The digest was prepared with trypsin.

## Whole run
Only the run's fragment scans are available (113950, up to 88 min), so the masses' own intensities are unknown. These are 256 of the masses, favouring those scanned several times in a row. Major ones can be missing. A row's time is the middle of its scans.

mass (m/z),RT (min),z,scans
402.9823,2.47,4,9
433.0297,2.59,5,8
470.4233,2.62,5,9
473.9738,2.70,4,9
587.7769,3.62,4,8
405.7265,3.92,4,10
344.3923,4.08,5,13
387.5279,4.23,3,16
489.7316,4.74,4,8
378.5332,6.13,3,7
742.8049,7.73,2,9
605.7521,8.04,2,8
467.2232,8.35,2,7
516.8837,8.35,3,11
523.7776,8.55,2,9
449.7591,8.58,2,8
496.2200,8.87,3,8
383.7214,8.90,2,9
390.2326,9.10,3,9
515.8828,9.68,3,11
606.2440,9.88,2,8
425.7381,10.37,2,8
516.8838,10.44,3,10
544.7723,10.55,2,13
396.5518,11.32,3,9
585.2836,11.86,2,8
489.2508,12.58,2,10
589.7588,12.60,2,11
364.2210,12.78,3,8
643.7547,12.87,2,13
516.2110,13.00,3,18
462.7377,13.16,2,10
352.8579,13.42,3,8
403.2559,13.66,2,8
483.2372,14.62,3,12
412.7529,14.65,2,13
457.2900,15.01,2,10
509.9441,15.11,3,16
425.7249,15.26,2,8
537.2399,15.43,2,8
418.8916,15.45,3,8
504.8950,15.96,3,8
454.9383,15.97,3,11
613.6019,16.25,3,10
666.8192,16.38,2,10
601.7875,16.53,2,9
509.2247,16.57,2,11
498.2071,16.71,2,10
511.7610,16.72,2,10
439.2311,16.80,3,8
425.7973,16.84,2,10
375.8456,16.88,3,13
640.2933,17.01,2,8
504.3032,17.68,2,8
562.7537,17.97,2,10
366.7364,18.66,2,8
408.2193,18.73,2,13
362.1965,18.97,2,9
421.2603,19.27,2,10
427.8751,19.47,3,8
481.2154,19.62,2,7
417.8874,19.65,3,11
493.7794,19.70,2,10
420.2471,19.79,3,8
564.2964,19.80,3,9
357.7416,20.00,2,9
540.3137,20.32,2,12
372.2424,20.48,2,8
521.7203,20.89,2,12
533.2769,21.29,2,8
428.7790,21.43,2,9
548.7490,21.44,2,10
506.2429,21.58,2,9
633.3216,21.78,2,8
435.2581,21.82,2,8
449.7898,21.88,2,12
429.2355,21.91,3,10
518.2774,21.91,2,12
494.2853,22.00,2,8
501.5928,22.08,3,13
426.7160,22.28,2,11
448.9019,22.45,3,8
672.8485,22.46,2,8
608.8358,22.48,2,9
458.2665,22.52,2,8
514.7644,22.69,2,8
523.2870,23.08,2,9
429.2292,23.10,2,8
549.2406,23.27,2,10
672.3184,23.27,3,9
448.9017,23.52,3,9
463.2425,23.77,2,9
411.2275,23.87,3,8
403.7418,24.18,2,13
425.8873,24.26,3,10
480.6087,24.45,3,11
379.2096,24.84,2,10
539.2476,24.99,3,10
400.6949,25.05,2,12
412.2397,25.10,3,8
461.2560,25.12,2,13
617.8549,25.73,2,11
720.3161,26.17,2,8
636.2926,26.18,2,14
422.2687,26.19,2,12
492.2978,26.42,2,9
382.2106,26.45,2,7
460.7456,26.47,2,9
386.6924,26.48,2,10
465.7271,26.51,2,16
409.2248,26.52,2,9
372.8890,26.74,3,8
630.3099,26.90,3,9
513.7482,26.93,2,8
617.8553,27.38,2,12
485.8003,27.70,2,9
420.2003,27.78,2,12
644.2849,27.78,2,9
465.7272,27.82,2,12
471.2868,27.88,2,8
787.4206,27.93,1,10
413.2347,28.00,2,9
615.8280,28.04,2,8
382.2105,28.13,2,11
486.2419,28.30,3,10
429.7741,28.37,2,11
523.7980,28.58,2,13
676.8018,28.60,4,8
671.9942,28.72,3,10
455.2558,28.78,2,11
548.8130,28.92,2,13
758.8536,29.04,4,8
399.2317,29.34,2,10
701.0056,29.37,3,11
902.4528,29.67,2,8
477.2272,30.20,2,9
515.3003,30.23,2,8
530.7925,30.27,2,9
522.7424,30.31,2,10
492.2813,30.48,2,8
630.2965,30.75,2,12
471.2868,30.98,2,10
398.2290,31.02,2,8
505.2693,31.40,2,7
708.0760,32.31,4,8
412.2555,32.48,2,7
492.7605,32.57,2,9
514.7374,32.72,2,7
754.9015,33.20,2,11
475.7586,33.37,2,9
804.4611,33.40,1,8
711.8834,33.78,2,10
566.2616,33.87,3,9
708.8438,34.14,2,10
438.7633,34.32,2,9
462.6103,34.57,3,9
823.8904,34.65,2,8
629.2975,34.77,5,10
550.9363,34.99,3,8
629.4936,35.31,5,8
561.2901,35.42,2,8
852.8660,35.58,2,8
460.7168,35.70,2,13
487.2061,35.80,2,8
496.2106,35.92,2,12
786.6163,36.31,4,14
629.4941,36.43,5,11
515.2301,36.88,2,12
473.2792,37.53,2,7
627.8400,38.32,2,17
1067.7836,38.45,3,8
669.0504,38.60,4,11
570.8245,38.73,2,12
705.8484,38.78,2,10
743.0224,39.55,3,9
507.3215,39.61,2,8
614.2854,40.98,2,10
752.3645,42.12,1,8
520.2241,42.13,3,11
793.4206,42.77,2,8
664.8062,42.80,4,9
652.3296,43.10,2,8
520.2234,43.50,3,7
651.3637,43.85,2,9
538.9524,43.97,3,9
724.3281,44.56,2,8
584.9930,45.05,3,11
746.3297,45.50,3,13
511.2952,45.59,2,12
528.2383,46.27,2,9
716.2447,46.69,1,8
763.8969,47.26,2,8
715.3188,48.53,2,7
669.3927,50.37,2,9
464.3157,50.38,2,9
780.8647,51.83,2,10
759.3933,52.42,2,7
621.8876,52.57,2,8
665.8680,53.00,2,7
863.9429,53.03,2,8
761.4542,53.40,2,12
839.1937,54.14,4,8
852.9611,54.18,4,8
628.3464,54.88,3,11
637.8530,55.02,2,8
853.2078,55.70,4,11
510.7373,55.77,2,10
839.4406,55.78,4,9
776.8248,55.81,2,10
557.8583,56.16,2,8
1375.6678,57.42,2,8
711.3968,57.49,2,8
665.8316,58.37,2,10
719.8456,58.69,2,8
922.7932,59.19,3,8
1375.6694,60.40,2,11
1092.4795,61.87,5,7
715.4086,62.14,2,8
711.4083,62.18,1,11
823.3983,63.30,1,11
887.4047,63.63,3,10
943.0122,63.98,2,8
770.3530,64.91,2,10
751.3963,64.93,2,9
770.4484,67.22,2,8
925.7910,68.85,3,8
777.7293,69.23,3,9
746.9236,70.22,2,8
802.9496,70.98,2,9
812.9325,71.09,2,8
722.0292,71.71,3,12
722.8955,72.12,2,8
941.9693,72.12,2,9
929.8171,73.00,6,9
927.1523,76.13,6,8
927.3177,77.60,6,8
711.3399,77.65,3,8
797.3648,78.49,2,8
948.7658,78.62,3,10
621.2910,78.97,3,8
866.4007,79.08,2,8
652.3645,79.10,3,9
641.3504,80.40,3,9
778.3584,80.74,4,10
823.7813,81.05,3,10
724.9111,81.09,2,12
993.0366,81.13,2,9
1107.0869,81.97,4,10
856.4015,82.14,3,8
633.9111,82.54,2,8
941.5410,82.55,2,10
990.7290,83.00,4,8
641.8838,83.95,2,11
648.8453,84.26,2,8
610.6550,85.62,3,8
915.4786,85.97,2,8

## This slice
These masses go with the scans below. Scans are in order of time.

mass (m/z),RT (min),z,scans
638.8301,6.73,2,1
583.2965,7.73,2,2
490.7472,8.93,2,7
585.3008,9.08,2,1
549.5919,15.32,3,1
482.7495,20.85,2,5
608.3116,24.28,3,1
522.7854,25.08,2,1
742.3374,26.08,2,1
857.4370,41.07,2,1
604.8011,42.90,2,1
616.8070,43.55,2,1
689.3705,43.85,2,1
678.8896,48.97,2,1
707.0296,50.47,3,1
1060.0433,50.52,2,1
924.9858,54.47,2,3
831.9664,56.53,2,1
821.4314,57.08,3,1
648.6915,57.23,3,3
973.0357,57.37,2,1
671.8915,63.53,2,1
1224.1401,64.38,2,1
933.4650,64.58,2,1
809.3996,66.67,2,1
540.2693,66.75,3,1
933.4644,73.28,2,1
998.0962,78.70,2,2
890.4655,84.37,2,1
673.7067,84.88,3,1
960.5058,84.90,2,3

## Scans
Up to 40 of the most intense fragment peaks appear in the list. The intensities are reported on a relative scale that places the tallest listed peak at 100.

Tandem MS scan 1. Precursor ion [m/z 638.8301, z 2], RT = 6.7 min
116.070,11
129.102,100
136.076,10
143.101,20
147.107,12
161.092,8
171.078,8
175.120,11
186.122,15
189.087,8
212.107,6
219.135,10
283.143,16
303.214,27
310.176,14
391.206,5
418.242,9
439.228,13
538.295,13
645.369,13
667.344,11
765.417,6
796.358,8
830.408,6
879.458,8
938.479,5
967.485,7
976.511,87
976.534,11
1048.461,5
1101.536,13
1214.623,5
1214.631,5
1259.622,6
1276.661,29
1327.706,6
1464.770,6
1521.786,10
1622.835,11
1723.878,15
Peak identities: 310.176 y2, 765.417 y6, 879.458 y7, 976.511 y8, 967.485 b9, 129.102 y1-H2O, 283.143 b3-H2O, 1276.661 p, 439.228 int(PNVQ), 538.295 int(PNVQV), 667.344 int(PNVQVE), 136.076 Imm-Y
Candidates:
1. DGKPNVQVEYK, probability 99%

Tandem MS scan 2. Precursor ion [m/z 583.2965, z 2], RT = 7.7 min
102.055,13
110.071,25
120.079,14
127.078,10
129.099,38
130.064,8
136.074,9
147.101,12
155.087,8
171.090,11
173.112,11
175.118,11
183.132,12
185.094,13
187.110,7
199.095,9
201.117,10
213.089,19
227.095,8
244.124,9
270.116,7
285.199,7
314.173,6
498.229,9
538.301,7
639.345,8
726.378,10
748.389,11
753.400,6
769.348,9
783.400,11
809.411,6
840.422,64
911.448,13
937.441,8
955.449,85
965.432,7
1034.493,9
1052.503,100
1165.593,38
Peak identities: 175.118 y1, 538.301 y4, 639.345 y5, 726.378 y6, 783.400 y7, 840.422 y8, 955.449 y9, 1052.503 y10, 937.441 y9-H2O, 1034.493 y10-H2O, 1165.593 p, 213.089 int(PD), 136.074 Imm-Y
Candidates:
1. IPDGGSTTVYR, probability 99%

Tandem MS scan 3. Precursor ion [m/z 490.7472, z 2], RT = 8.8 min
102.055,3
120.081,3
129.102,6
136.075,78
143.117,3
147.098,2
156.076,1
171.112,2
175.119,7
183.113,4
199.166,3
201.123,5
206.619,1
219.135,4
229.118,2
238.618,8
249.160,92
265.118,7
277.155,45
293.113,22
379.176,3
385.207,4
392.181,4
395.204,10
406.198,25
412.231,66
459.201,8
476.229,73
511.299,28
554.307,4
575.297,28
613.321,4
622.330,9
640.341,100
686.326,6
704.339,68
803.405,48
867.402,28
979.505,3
Peak identities: 175.119 y1, 379.176 y3, 476.229 y4, 238.618 y4^2+, 575.297 y5, 704.339 y6, 867.402 y7, 277.155 b2, 406.198 b3, 412.231 y4-CH4SO, 459.201 y4-NH3, 206.619 y4-CH4SO^2+, 511.299 y5-CH4SO, 640.341 y6-CH4SO, 686.326 y6-H2O, 803.405 y7-CH4SO, 249.160 a2, 201.123 int(EV-CO), 229.118 int(EV), 265.118 int(YE-CO), 293.113 int(YE), 392.181 int(YEV), 102.055 Imm-E, 136.075 Imm-Y
Candidates:
1. IYEVPGM[Oxidation]R, probability 99%

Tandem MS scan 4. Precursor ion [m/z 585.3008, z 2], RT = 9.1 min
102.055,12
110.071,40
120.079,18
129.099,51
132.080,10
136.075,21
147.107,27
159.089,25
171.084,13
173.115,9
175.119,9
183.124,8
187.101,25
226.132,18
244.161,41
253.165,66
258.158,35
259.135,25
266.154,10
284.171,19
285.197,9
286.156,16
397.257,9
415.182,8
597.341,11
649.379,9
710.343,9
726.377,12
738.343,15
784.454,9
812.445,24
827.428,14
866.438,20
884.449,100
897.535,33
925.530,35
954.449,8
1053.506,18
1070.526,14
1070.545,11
Peak identities: 284.171 y2, 397.257 y3, 597.341 y5, 726.377 y6, 827.428 y7, 884.449 y8, 1070.526 y9, 286.156 b2, 866.438 y8-H2O, 1053.506 y9-NH3, 258.158 a2, 102.055 Imm-E, 110.071 Imm-H, 159.089 Imm-W
Candidates:
1. VWGTEAELHK, probability 99%

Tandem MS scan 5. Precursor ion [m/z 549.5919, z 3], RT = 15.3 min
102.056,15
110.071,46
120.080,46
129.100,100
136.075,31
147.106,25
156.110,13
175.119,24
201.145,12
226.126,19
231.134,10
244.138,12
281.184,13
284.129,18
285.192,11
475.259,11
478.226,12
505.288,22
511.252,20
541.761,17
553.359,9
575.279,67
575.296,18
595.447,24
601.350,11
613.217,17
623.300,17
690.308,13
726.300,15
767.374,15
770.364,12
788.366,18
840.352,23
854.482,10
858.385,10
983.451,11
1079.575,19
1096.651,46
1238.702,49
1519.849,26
Peak identities: 175.119 y1, 478.226 y4, 575.279 y5, 690.308 y6, 858.385 y8, 788.366 b7, 623.300 b6-H2O, 770.364 b7-H2O, 110.071 Imm-H, 120.080 Imm-F
Candidates:
1. PAFHSTFPADPSTDR picked at isotope +1, probability 90%

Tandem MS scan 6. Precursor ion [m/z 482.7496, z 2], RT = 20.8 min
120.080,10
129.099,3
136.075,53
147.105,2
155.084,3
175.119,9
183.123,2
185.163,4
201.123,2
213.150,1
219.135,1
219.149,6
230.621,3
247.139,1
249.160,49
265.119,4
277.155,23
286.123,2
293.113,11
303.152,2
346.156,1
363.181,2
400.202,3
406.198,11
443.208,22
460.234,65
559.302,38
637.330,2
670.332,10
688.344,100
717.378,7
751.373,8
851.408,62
Relative to scan 3, this peptide measures about 16.00 Da lighter. Recurring here: that scan's b2, b3 and y1. Moved by the same mass, divided by the ion's charge: that scan's y3 to 363.181, y4 to 460.234, y4^2+ to 230.621, y5 to 559.302, y6 to 688.344.
Peak identities: 175.119 y1, 363.181 y3, 460.234 y4, 230.621 y4^2+, 559.302 y5, 688.344 y6, 851.408 y7, 277.155 b2, 406.198 b3, 346.156 y3-NH3, 443.208 y4-NH3, 670.332 y6-H2O, 249.160 a2, 265.119 int(YE-CO), 286.123 int(PGM), 293.113 int(YE), 136.075 Imm-Y
Candidates:
1. IYEVPGMR, probability 99%

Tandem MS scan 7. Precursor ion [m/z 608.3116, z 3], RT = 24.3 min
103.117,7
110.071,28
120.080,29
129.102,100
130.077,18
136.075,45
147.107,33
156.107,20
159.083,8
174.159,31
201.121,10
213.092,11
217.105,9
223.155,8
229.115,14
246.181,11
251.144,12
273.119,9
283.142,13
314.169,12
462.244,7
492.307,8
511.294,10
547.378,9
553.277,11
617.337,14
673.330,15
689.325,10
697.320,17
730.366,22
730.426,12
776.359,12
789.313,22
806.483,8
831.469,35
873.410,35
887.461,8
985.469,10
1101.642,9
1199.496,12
Peak identities: 246.181 y2, 806.483 y7, 789.313 b6, 129.102 y1-H2O, 1199.496 b10-H2O, 283.142 a2, 110.071 Imm-H, 120.080 Imm-F, 136.075 Imm-Y
Candidates:
1. YFHHGM[Oxidation]INNSLFVVK picked at isotope +1, probability 55%

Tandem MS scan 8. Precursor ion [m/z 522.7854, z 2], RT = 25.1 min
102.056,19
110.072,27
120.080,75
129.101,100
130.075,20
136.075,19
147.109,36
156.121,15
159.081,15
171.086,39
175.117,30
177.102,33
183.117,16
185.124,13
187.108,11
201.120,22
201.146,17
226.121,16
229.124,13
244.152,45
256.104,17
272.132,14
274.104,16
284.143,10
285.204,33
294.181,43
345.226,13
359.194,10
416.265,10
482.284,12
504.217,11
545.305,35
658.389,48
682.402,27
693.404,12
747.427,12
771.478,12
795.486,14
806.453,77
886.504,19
Peak identities: 175.117 y1, 416.265 y3, 545.305 y4, 658.389 y5, 771.478 y6, 886.504 y7, 274.104 b3, 102.056 Imm-E
Candidates:
1. ASDILELQR, probability 99%

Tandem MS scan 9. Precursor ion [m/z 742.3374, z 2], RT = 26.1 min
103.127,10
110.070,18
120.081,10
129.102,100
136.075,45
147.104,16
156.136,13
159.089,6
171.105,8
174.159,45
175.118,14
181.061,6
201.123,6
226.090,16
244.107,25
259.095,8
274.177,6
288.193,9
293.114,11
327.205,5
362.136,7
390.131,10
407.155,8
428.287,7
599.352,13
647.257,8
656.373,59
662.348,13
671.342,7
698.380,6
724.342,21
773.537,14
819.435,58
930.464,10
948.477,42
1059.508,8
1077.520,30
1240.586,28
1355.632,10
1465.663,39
Peak identities: 175.118 y1, 599.352 y5, 656.373 y6, 819.435 y7, 948.477 y8, 1077.520 y9, 1240.586 y10, 407.155 b3, 930.464 y8-H2O, 1059.508 y9-H2O, 390.131 b3-NH3, 293.114 int(YE), 136.075 Imm-Y
Candidates:
1. QDYEEYGPDIVR, probability 99%

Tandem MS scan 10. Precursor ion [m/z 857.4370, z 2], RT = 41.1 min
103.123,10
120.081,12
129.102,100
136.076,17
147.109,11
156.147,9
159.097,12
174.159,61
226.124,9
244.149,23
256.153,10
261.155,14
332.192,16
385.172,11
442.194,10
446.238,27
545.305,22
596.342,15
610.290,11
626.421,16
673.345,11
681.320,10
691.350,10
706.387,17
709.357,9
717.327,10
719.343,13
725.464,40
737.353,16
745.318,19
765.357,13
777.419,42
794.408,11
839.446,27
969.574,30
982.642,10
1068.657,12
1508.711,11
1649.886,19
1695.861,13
Peak identities: 261.155 y3, 332.192 y4, 446.238 y5, 545.305 y6, 969.574 y10, 385.172 b4, 745.318 b7, 129.102 y1-H2O, 681.320 b7-CH4SO, 794.408 b8-CH4SO, 717.327 a7, 596.342 int(PTIVNA)
Candidates:
1. PGTENM[Oxidation]VIPTIVNAGGK, probability 85%

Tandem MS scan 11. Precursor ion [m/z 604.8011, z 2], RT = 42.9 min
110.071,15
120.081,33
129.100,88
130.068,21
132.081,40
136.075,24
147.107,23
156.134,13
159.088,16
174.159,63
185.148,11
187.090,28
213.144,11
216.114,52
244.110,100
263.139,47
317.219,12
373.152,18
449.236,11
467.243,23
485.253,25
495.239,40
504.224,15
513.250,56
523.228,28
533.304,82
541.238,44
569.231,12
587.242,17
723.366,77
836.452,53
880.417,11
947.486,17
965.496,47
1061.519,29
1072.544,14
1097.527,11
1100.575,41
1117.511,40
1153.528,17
Peak identities: 317.219 y3, 723.366 y7, 836.452 y8, 965.496 y9, 244.110 b2, 373.152 b3, 947.486 y9-H2O, 216.114 a2, 136.075 Imm-Y
Candidates:
1. GWEIGDYAGIK, probability 90%

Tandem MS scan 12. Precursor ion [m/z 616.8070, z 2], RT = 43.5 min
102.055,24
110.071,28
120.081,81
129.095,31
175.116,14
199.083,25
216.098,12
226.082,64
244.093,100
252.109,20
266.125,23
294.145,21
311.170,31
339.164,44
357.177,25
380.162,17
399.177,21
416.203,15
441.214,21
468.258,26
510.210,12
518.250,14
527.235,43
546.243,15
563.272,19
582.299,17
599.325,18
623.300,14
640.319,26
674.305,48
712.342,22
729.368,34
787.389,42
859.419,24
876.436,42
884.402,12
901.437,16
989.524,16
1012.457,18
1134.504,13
Peak identities: 468.258 y4, 582.299 y5, 729.368 y6, 876.436 y7, 989.524 y8, 244.093 b2, 357.177 b3, 712.342 y6-NH3, 226.082 b2-H2O, 339.164 b3-H2O, 884.402 b7-H2O, 1012.457 b8-H2O, 563.272 b9-H2O^2+, 102.055 a1, 216.098 a2, 252.109 int(NH), 266.125 int(HQ), 399.177 int(FNH), 527.235 int(FNHQ), 546.243 int(FFNH), 110.071 Imm-H, 120.081 Imm-F
Candidates:
1. ENLFFNHQLA, probability 99%

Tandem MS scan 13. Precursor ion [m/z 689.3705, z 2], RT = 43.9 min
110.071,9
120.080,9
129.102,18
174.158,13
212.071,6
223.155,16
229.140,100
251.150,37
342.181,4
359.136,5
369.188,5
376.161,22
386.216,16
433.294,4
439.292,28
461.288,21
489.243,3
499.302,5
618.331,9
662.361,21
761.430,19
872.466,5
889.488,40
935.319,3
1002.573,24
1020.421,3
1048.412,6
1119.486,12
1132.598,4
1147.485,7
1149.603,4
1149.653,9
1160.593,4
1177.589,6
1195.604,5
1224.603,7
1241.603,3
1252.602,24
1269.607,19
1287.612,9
Peak identities: 386.216 y3, 499.302 y4, 662.361 y5, 761.430 y6, 889.488 y7, 1002.573 y8, 1149.653 y9, 376.161 b3, 489.243 b4, 369.188 y3-NH3, 872.466 y7-NH3, 359.136 b3-NH3, 120.080 Imm-F
Candidates:
1. NNFIQVYIPNR, probability 99%

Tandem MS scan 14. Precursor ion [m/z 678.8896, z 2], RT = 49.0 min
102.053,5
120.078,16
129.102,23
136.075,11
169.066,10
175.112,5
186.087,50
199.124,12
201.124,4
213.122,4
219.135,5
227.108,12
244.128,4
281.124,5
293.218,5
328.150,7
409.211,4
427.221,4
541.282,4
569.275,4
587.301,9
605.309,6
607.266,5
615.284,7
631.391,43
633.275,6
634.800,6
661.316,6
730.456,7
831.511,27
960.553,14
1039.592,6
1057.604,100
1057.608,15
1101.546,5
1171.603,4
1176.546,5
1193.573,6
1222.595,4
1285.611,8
Peak identities: 631.391 y5, 730.456 y6, 831.511 y7, 960.553 y8, 1057.604 y9, 186.087 b2, 1039.592 y9-H2O, 201.124 int(TV), 328.150 int(PET), 427.221 int(PETV), 120.078 Imm-F
Candidates:
1. ANIPETVPIFVR picked at isotope +1, probability 99%

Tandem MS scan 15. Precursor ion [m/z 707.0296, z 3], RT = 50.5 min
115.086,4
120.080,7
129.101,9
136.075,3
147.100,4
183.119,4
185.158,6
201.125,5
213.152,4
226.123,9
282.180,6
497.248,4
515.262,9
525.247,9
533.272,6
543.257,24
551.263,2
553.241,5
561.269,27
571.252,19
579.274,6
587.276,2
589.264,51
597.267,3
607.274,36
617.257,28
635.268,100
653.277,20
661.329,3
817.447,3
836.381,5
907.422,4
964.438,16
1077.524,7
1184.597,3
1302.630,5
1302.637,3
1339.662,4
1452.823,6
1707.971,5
Peak identities: 836.381 y8, 907.422 y9, 964.438 y10, 1077.524 y11, 1302.637 y13, 201.125 b2, 817.447 b7, 129.101 y1-H2O, 282.180 b3-H2O, 120.080 Imm-F
Candidates:
1. VTVIEFQPQIGASMDGEVAK, probability 90%

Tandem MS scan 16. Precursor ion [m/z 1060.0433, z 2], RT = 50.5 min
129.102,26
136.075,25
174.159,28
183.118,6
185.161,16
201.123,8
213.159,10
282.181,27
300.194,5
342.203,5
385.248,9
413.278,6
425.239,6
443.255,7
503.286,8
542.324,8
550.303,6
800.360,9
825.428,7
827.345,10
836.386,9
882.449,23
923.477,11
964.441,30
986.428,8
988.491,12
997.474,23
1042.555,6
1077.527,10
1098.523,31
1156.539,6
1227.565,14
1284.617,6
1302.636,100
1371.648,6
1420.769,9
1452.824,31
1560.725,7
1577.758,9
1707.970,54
The same neutral mass as scan 15, in a different charge state and at about the same time. The peaks in common include that scan's b2, y8, y10, y11 and y13.
Peak identities: 503.286 y5, 836.386 y8, 964.441 y10, 1077.527 y11, 1302.636 y13, 1577.758 y15, 201.123 b2, 300.194 b3, 413.278 b4, 542.324 b5, 1042.555 b9, 129.102 y1-H2O, 1284.617 y13-H2O, 1560.725 y15-NH3, 282.181 b3-H2O, 342.203 int(VIE)
Candidates:
1. VTVIEFQPQIGASMDGEVAK, probability 90%

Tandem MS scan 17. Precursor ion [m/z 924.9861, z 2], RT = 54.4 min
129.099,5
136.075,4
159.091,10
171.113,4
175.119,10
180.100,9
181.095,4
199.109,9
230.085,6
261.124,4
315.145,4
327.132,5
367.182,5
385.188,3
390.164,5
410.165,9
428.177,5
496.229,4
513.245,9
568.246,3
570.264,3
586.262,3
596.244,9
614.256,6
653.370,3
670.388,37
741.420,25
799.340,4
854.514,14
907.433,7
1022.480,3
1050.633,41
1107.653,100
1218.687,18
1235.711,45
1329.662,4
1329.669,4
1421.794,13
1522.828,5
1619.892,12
Peak identities: 175.119 y1, 670.388 y6, 741.420 y7, 854.514 y8, 1050.633 y10, 1107.653 y11, 1235.711 y12, 1421.794 y13, 1522.828 y14, 1619.892 y15, 327.132 b3, 428.177 b4, 614.256 b5, 799.340 b7, 653.370 y6-NH3, 1218.687 y12-NH3, 410.165 b4-H2O, 596.244 b5-H2O, 586.262 a5, 171.113 int(GL), 199.109 int(PT), 315.145 int(WQ), 385.188 int(PTW), 513.245 int(PTWQ), 570.264 int(PTWQG), 159.091 Imm-W
Candidates:
1. NDPTWQGPVLAPGLIDR, probability 99%

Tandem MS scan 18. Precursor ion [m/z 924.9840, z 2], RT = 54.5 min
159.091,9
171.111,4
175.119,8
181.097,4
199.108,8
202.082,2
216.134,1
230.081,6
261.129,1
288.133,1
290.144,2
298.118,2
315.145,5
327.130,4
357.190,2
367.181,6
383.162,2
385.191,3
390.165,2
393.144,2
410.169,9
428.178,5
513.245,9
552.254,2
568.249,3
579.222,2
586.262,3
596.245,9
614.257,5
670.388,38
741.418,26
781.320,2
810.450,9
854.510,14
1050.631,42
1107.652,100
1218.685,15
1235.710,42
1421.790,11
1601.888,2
Same precursor as scan 17 and at about the same time. The peaks in common include that scan's y1, y6, y7, y8, y10, y11, y12 and y13.
Peak identities: 175.119 y1, 290.144 y2, 670.388 y6, 741.418 y7, 854.510 y8, 1050.631 y10, 1107.652 y11, 1235.710 y12, 1421.790 y13, 810.450 y15^2+, 327.130 b3, 428.178 b4, 614.257 b5, 1218.685 y12-NH3, 1601.888 y15-H2O, 410.169 b4-H2O, 596.245 b5-H2O, 781.320 b7-H2O, 202.082 a2, 586.262 a5, 171.111 int(GL), 181.097 int(PT-H2O), 199.108 int(PT), 288.133 int(TW), 315.145 int(WQ), 513.245 int(PTWQ), 159.091 Imm-W
Candidates:
1. NDPTWQGPVLAPGLIDR, probability 99%

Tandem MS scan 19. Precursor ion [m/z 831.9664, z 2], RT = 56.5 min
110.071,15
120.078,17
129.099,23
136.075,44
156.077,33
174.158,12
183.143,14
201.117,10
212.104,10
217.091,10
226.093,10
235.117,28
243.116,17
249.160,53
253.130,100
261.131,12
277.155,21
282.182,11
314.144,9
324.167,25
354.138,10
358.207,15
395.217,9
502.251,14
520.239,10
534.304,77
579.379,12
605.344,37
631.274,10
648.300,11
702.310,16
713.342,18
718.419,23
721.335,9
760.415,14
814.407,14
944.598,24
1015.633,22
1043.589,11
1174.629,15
Peak identities: 156.077 y1, 253.130 y2, 324.167 y3, 534.304 y5, 605.344 y6, 718.419 y7, 944.598 y9, 1015.633 y10, 277.155 b2, 520.239 b4, 648.300 b5, 631.274 b5-NH3, 702.310 b6-NH3, 814.407 b7-H2O, 249.160 a2, 282.182 int(LAP), 314.144 int(NQA), 110.071 Imm-H, 136.075 Imm-Y
Candidates:
1. YIENQALLLAPIAPH, probability 99%

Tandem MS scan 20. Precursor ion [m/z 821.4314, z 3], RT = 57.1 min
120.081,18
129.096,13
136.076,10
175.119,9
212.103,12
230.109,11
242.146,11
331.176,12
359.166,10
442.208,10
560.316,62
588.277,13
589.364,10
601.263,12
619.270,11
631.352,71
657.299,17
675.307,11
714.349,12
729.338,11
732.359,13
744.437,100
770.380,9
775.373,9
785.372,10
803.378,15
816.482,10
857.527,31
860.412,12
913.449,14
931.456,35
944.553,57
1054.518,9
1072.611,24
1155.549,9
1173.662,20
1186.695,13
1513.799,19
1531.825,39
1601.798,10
Peak identities: 175.119 y1, 560.316 y5, 631.352 y6, 744.437 y7, 857.527 y8, 944.553 y9, 1072.611 y10, 1173.662 y11, 1531.825 y15, 619.270 b5, 732.359 b6, 860.412 b7, 931.456 b8, 1513.799 y15-H2O, 601.263 b5-H2O, 714.349 b6-H2O, 913.449 b8-H2O, 212.103 int(PGG), 588.277 int(PGGFTQ), 120.081 Imm-F
Candidates:
1. LQEM[Oxidation]TIQAPGGFTQSIIAGTLNR, probability 99%

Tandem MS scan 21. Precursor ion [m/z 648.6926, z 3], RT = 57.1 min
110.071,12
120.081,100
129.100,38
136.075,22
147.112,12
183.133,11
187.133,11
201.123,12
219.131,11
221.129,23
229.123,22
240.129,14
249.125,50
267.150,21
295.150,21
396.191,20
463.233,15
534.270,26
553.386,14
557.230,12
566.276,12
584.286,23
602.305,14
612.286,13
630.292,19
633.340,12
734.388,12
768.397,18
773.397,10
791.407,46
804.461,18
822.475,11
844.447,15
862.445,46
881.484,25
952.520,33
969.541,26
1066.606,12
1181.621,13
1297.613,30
Peak identities: 147.112 y1, 463.233 y4, 534.270 y5, 633.340 y6, 734.388 y7, 791.407 y8, 862.445 y9, 822.475 b8, 969.541 b9, 773.397 y8-H2O, 804.461 b8-H2O, 952.520 b9-NH3, 201.123 int(TV), 120.081 Imm-F
Candidates:
1. EKPLPVASFIAGTVAGQMK, probability 99%

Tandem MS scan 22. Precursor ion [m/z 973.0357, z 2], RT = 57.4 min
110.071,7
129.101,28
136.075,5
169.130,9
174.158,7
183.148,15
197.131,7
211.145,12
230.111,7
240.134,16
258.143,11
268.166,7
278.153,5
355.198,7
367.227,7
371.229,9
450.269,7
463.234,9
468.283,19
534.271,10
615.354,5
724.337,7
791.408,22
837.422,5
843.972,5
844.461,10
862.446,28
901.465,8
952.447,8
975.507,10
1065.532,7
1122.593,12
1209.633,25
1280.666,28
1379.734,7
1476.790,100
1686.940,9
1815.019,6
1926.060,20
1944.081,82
Peak identities: 278.153 y2, 463.234 y4, 534.271 y5, 791.408 y8, 862.446 y9, 1122.593 y11, 1209.633 y12, 1280.666 y13, 1379.734 y14, 1476.790 y15, 1686.940 y17, 843.972 y17^2+, 1815.019 y18, 258.143 b2, 355.198 b3, 468.283 b4, 129.101 y1-H2O, 240.134 b2-H2O, 450.269 b4-H2O, 183.148 int(PL-CO), 211.145 int(PL), 268.166 int(PVA), 615.354 int(PVASFI)
Candidates:
1. EKPLPVASFIAGTVAGQMK picked at isotope +1, probability 99%

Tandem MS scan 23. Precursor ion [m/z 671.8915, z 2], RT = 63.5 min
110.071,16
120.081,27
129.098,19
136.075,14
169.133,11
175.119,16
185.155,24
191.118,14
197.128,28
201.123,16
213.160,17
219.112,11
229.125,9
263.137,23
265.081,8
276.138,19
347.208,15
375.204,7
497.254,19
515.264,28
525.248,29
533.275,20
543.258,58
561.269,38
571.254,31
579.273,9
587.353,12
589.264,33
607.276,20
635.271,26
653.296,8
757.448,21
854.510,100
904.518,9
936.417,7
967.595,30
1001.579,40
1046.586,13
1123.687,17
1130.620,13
Peak identities: 175.119 y1, 587.353 y5, 904.518 y8, 1001.579 y9, 1130.620 y10, 213.160 b2, 120.081 Imm-F
Candidates:
1. LVEPFGILEVAR, probability 95%
Probable second peptide in the scan: AFGVLPQLIIDR/2 at m/z 671.40, with 219.112 b2, 375.204 b4, 854.510 y7, 967.595 y8, 1123.687 y10

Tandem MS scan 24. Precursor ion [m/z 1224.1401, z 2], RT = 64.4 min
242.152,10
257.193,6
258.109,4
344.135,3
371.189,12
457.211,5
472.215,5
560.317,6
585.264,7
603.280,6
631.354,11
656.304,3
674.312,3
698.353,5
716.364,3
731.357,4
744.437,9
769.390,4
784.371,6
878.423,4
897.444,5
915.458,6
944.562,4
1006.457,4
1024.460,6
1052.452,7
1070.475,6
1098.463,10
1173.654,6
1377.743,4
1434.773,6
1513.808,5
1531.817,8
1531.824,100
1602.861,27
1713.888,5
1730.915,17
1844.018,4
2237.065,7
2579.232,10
Peak identities: 560.317 y5, 631.354 y6, 744.437 y7, 944.562 y9, 1173.654 y11, 1377.743 y13, 1434.773 y14, 1531.824 y15, 1602.861 y16, 1730.915 y17, 1844.018 y18, 242.152 b2, 371.189 b3, 603.280 b5, 716.364 b6, 915.458 b8, 1513.808 y15-H2O, 1713.888 y17-NH3, 585.264 b5-H2O, 698.353 b6-H2O, 897.444 b8-H2O, 258.109 int(QE)
Candidates:
1. LQEMTIQAPGGFTQSIIAGTLNR picked at isotope +1, probability 99%

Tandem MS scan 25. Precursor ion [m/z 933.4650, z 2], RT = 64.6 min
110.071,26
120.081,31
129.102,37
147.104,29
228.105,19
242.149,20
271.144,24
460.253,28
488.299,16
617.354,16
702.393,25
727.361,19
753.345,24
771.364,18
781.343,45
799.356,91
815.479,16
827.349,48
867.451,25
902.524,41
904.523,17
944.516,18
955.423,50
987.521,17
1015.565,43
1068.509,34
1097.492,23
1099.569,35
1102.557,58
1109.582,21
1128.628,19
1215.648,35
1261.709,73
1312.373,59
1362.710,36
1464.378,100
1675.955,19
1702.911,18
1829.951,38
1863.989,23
Peak identities: 488.299 y4, 617.354 y5, 987.521 y8, 1102.557 y9, 1215.648 y10, 1362.710 y11, 129.102 y1-H2O, 120.081 Imm-F
Candidates:
1. LGN[Deamidated]AM[Oxidation]FIDEQLELLDK, probability 85%

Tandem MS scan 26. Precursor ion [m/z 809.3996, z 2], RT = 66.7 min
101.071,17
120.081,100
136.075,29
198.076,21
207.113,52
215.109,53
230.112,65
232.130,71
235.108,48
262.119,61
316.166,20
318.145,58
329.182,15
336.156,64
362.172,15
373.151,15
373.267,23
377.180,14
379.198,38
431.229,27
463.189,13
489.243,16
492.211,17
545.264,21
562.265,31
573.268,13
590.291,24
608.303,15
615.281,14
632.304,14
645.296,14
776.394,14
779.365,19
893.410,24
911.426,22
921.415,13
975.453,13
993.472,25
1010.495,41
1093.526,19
Peak identities: 232.130 y2, 379.198 y3, 608.303 y5, 235.108 b2, 336.156 b3, 911.426 b8, 1010.495 b9, 362.172 y3-NH3, 489.243 y4-H2O, 590.291 y5-H2O, 318.145 b3-H2O, 431.229 b4-H2O, 632.304 b6-H2O, 779.365 b7-H2O, 893.410 b8-H2O, 993.472 b9-NH3, 1093.526 b10-H2O, 207.113 a2, 230.112 int(TQ), 262.119 int(FN), 329.182 int(TIN), 377.180 int(TQF), 101.071 Imm-Q, 120.081 Imm-F, 136.075 Imm-Y
Candidates:
1. AYTINSFNVTQFNV, probability 90%

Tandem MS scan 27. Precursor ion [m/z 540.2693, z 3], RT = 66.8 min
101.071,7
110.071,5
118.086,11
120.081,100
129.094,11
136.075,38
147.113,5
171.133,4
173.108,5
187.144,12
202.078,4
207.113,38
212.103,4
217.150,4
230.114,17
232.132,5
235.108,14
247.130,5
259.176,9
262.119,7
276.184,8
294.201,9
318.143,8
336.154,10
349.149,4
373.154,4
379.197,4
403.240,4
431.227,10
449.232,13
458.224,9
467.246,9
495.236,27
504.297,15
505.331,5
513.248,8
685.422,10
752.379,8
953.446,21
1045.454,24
Peak identities: 118.086 y1, 232.132 y2, 379.197 y3, 235.108 b2, 336.154 b3, 449.232 b4, 318.143 b3-H2O, 431.227 b4-H2O, 207.113 a2, 212.103 int(TQ-H2O), 230.114 int(TQ), 262.119 int(FN), 349.149 int(NSF), 101.071 Imm-Q, 120.081 Imm-F, 136.075 Imm-Y
Candidates:
1. AYTINSFNVTQFNV picked at isotope +1, probability 90%

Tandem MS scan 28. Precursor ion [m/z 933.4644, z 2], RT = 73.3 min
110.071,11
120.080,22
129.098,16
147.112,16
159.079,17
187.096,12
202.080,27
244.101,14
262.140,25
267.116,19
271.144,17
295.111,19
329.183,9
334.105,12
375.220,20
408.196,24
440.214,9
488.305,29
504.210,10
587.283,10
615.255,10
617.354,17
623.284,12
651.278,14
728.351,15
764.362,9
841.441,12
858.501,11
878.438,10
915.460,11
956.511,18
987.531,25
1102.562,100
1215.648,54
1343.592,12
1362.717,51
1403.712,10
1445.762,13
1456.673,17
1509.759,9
Same precursor as scan 25, but 9 min later. Shared peaks include that scan's y4, y5, y8, y9, y10 and y11.
Peak identities: 147.112 y1, 262.140 y2, 375.220 y3, 488.305 y4, 617.354 y5, 858.501 y7, 987.531 y8, 1102.562 y9, 1215.648 y10, 1362.717 y11, 1509.759 y12, 504.210 b5, 651.278 b6, 764.362 b7, 440.214 b5-CH4SO, 587.283 b6-CH4SO, 623.284 a6, 267.116 int(M[Oxidation]F-CO), 295.111 int(M[Oxidation]F), 334.105 int(N[Deamidated]AM[Oxidation]), 408.196 int(M[Oxidation]FI), 120.080 Imm-F
Candidates:
1. LGN[Deamidated]AM[Oxidation]FIDEQLELLDK, probability 95%

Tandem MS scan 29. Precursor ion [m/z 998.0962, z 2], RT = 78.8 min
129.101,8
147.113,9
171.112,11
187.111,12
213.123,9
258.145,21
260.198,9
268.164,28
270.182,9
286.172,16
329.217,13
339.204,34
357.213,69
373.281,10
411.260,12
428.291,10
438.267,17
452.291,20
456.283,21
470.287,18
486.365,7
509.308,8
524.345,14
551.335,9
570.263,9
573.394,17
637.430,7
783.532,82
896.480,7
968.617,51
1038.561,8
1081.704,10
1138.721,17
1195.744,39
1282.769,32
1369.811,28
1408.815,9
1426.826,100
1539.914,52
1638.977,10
Peak identities: 147.113 y1, 260.198 y2, 373.281 y3, 486.365 y4, 573.394 y5, 783.532 y7, 968.617 y9, 1081.704 y10, 1138.721 y11, 1195.744 y12, 1282.769 y13, 1369.811 y14, 1426.826 y15, 1539.914 y16, 1638.977 y17, 187.111 b2, 286.172 b3, 357.213 b4, 456.283 b5, 129.101 y1-H2O, 1408.815 y15-H2O, 268.164 b3-H2O, 339.204 b4-H2O, 438.267 b5-H2O, 896.480 b11-H2O, 329.217 a4, 171.112 int(VA), 258.145 int(SVA), 270.182 int(VAV), 411.260 int(PLSL), 524.345 int(PLSLL), 637.430 int(PLSLLL)
Candidates:
1. VSVAVLGSSGGIGQPLSLLLK, probability 99%

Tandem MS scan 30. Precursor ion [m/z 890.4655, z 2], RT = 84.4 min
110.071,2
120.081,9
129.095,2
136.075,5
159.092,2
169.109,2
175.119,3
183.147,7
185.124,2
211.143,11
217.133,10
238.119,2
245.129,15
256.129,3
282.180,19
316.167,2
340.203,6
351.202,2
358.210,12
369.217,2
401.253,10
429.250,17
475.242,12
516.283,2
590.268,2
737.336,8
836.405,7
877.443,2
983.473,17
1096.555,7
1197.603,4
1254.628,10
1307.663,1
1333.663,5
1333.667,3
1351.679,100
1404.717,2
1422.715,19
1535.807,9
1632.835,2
Peak identities: 175.119 y1, 475.242 y3, 590.268 y4, 737.336 y5, 836.405 y6, 983.473 y7, 1096.555 y8, 1197.603 y9, 1254.628 y10, 1351.679 y11, 1422.715 y12, 1535.807 y13, 245.129 b2, 358.210 b3, 429.250 b4, 1333.667 y11-H2O, 1404.717 y12-H2O, 340.203 b3-H2O, 217.133 a2, 401.253 a4, 183.147 int(PL-CO), 211.143 int(PL), 238.119 int(PGT-H2O), 256.129 int(PGT), 282.180 int(PLA), 516.283 int(PGTIF), 120.081 Imm-F, 159.092 Imm-W
Candidates:
1. FPLAPGTIFVFDNWR, probability 99%

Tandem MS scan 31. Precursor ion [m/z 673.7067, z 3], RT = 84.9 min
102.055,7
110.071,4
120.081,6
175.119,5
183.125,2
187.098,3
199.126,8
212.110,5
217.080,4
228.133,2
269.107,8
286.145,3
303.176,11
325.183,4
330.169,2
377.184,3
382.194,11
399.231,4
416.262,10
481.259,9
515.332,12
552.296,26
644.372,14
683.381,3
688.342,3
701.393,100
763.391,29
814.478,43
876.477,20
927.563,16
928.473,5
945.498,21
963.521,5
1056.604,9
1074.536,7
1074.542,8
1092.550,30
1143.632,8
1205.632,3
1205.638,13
Peak identities: 175.119 y1, 303.176 y3, 416.262 y4, 515.332 y5, 644.372 y6, 701.393 y7, 814.478 y8, 927.563 y9, 1056.604 y10, 1143.632 y11, 269.107 b2, 382.194 b3, 481.259 b4, 552.296 b5, 763.391 b7, 876.477 b8, 1092.550 b10, 1205.638 b11, 399.231 y4-NH3, 683.381 y7-H2O, 945.498 b9-H2O, 1074.542 b10-H2O, 217.080 int(SE), 228.133 int(NL), 102.055 Imm-E, 110.071 Imm-H
Candidates:
1. MHLVAPNLSELIGEVIGAR, probability 99%

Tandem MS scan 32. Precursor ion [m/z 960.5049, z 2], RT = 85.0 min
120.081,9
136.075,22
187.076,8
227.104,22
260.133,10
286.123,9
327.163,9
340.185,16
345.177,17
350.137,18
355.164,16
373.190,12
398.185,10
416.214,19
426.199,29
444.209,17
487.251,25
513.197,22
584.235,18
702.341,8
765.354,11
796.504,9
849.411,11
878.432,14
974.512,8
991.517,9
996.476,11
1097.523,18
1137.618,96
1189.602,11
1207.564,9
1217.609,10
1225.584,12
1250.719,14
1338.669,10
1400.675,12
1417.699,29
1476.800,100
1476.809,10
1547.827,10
Peak identities: 796.504 y6, 1137.618 y9, 1250.719 y10, 1476.800 y12, 1547.827 y13, 444.209 b5, 1400.675 b13, 355.164 b4-H2O, 426.199 b5-H2O, 416.214 a5, 227.104 int(PE), 340.185 int(PEI), 120.081 Imm-F, 136.075 Imm-Y
Candidates:
1. SN[Deamidated]GLAPEIPEDLYFLIK, probability 85%

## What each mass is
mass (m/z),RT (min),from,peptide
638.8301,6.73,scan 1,DGKPNVQVEYK
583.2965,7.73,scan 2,IPDGGSTTVYR
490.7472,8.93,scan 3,IYEVPGM[Oxidation]R
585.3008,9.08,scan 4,VWGTEAELHK
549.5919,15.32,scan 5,PAFHSTFPADPSTDR picked at isotope +1
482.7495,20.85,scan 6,IYEVPGMR
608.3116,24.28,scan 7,YFHHGM[Oxidation]INNSLFVVK picked at isotope +1 (uncertain)
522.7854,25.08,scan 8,ASDILELQR
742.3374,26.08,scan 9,QDYEEYGPDIVR
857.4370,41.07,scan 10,PGTENM[Oxidation]VIPTIVNAGGK
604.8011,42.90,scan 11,GWEIGDYAGIK
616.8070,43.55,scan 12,ENLFFNHQLA
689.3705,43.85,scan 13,NNFIQVYIPNR
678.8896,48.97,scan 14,ANIPETVPIFVR picked at isotope +1
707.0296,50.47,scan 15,VTVIEFQPQIGASMDGEVAK
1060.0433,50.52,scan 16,VTVIEFQPQIGASMDGEVAK
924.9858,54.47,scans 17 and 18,NDPTWQGPVLAPGLIDR
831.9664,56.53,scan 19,YIENQALLLAPIAPH
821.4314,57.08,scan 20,LQEM[Oxidation]TIQAPGGFTQSIIAGTLNR
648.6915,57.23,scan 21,EKPLPVASFIAGTVAGQMK
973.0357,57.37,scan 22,EKPLPVASFIAGTVAGQMK picked at isotope +1
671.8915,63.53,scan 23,LVEPFGILEVAR
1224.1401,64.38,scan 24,LQEMTIQAPGGFTQSIIAGTLNR picked at isotope +1
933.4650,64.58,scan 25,LGN[Deamidated]AM[Oxidation]FIDEQLELLDK
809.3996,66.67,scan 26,AYTINSFNVTQFNV
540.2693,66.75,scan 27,AYTINSFNVTQFNV picked at isotope +1
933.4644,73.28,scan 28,LGN[Deamidated]AM[Oxidation]FIDEQLELLDK
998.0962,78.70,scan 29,VSVAVLGSSGGIGQPLSLLLK
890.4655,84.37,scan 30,FPLAPGTIFVFDNWR
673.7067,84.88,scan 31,MHLVAPNLSELIGEVIGAR
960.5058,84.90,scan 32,SN[Deamidated]GLAPEIPEDLYFLIK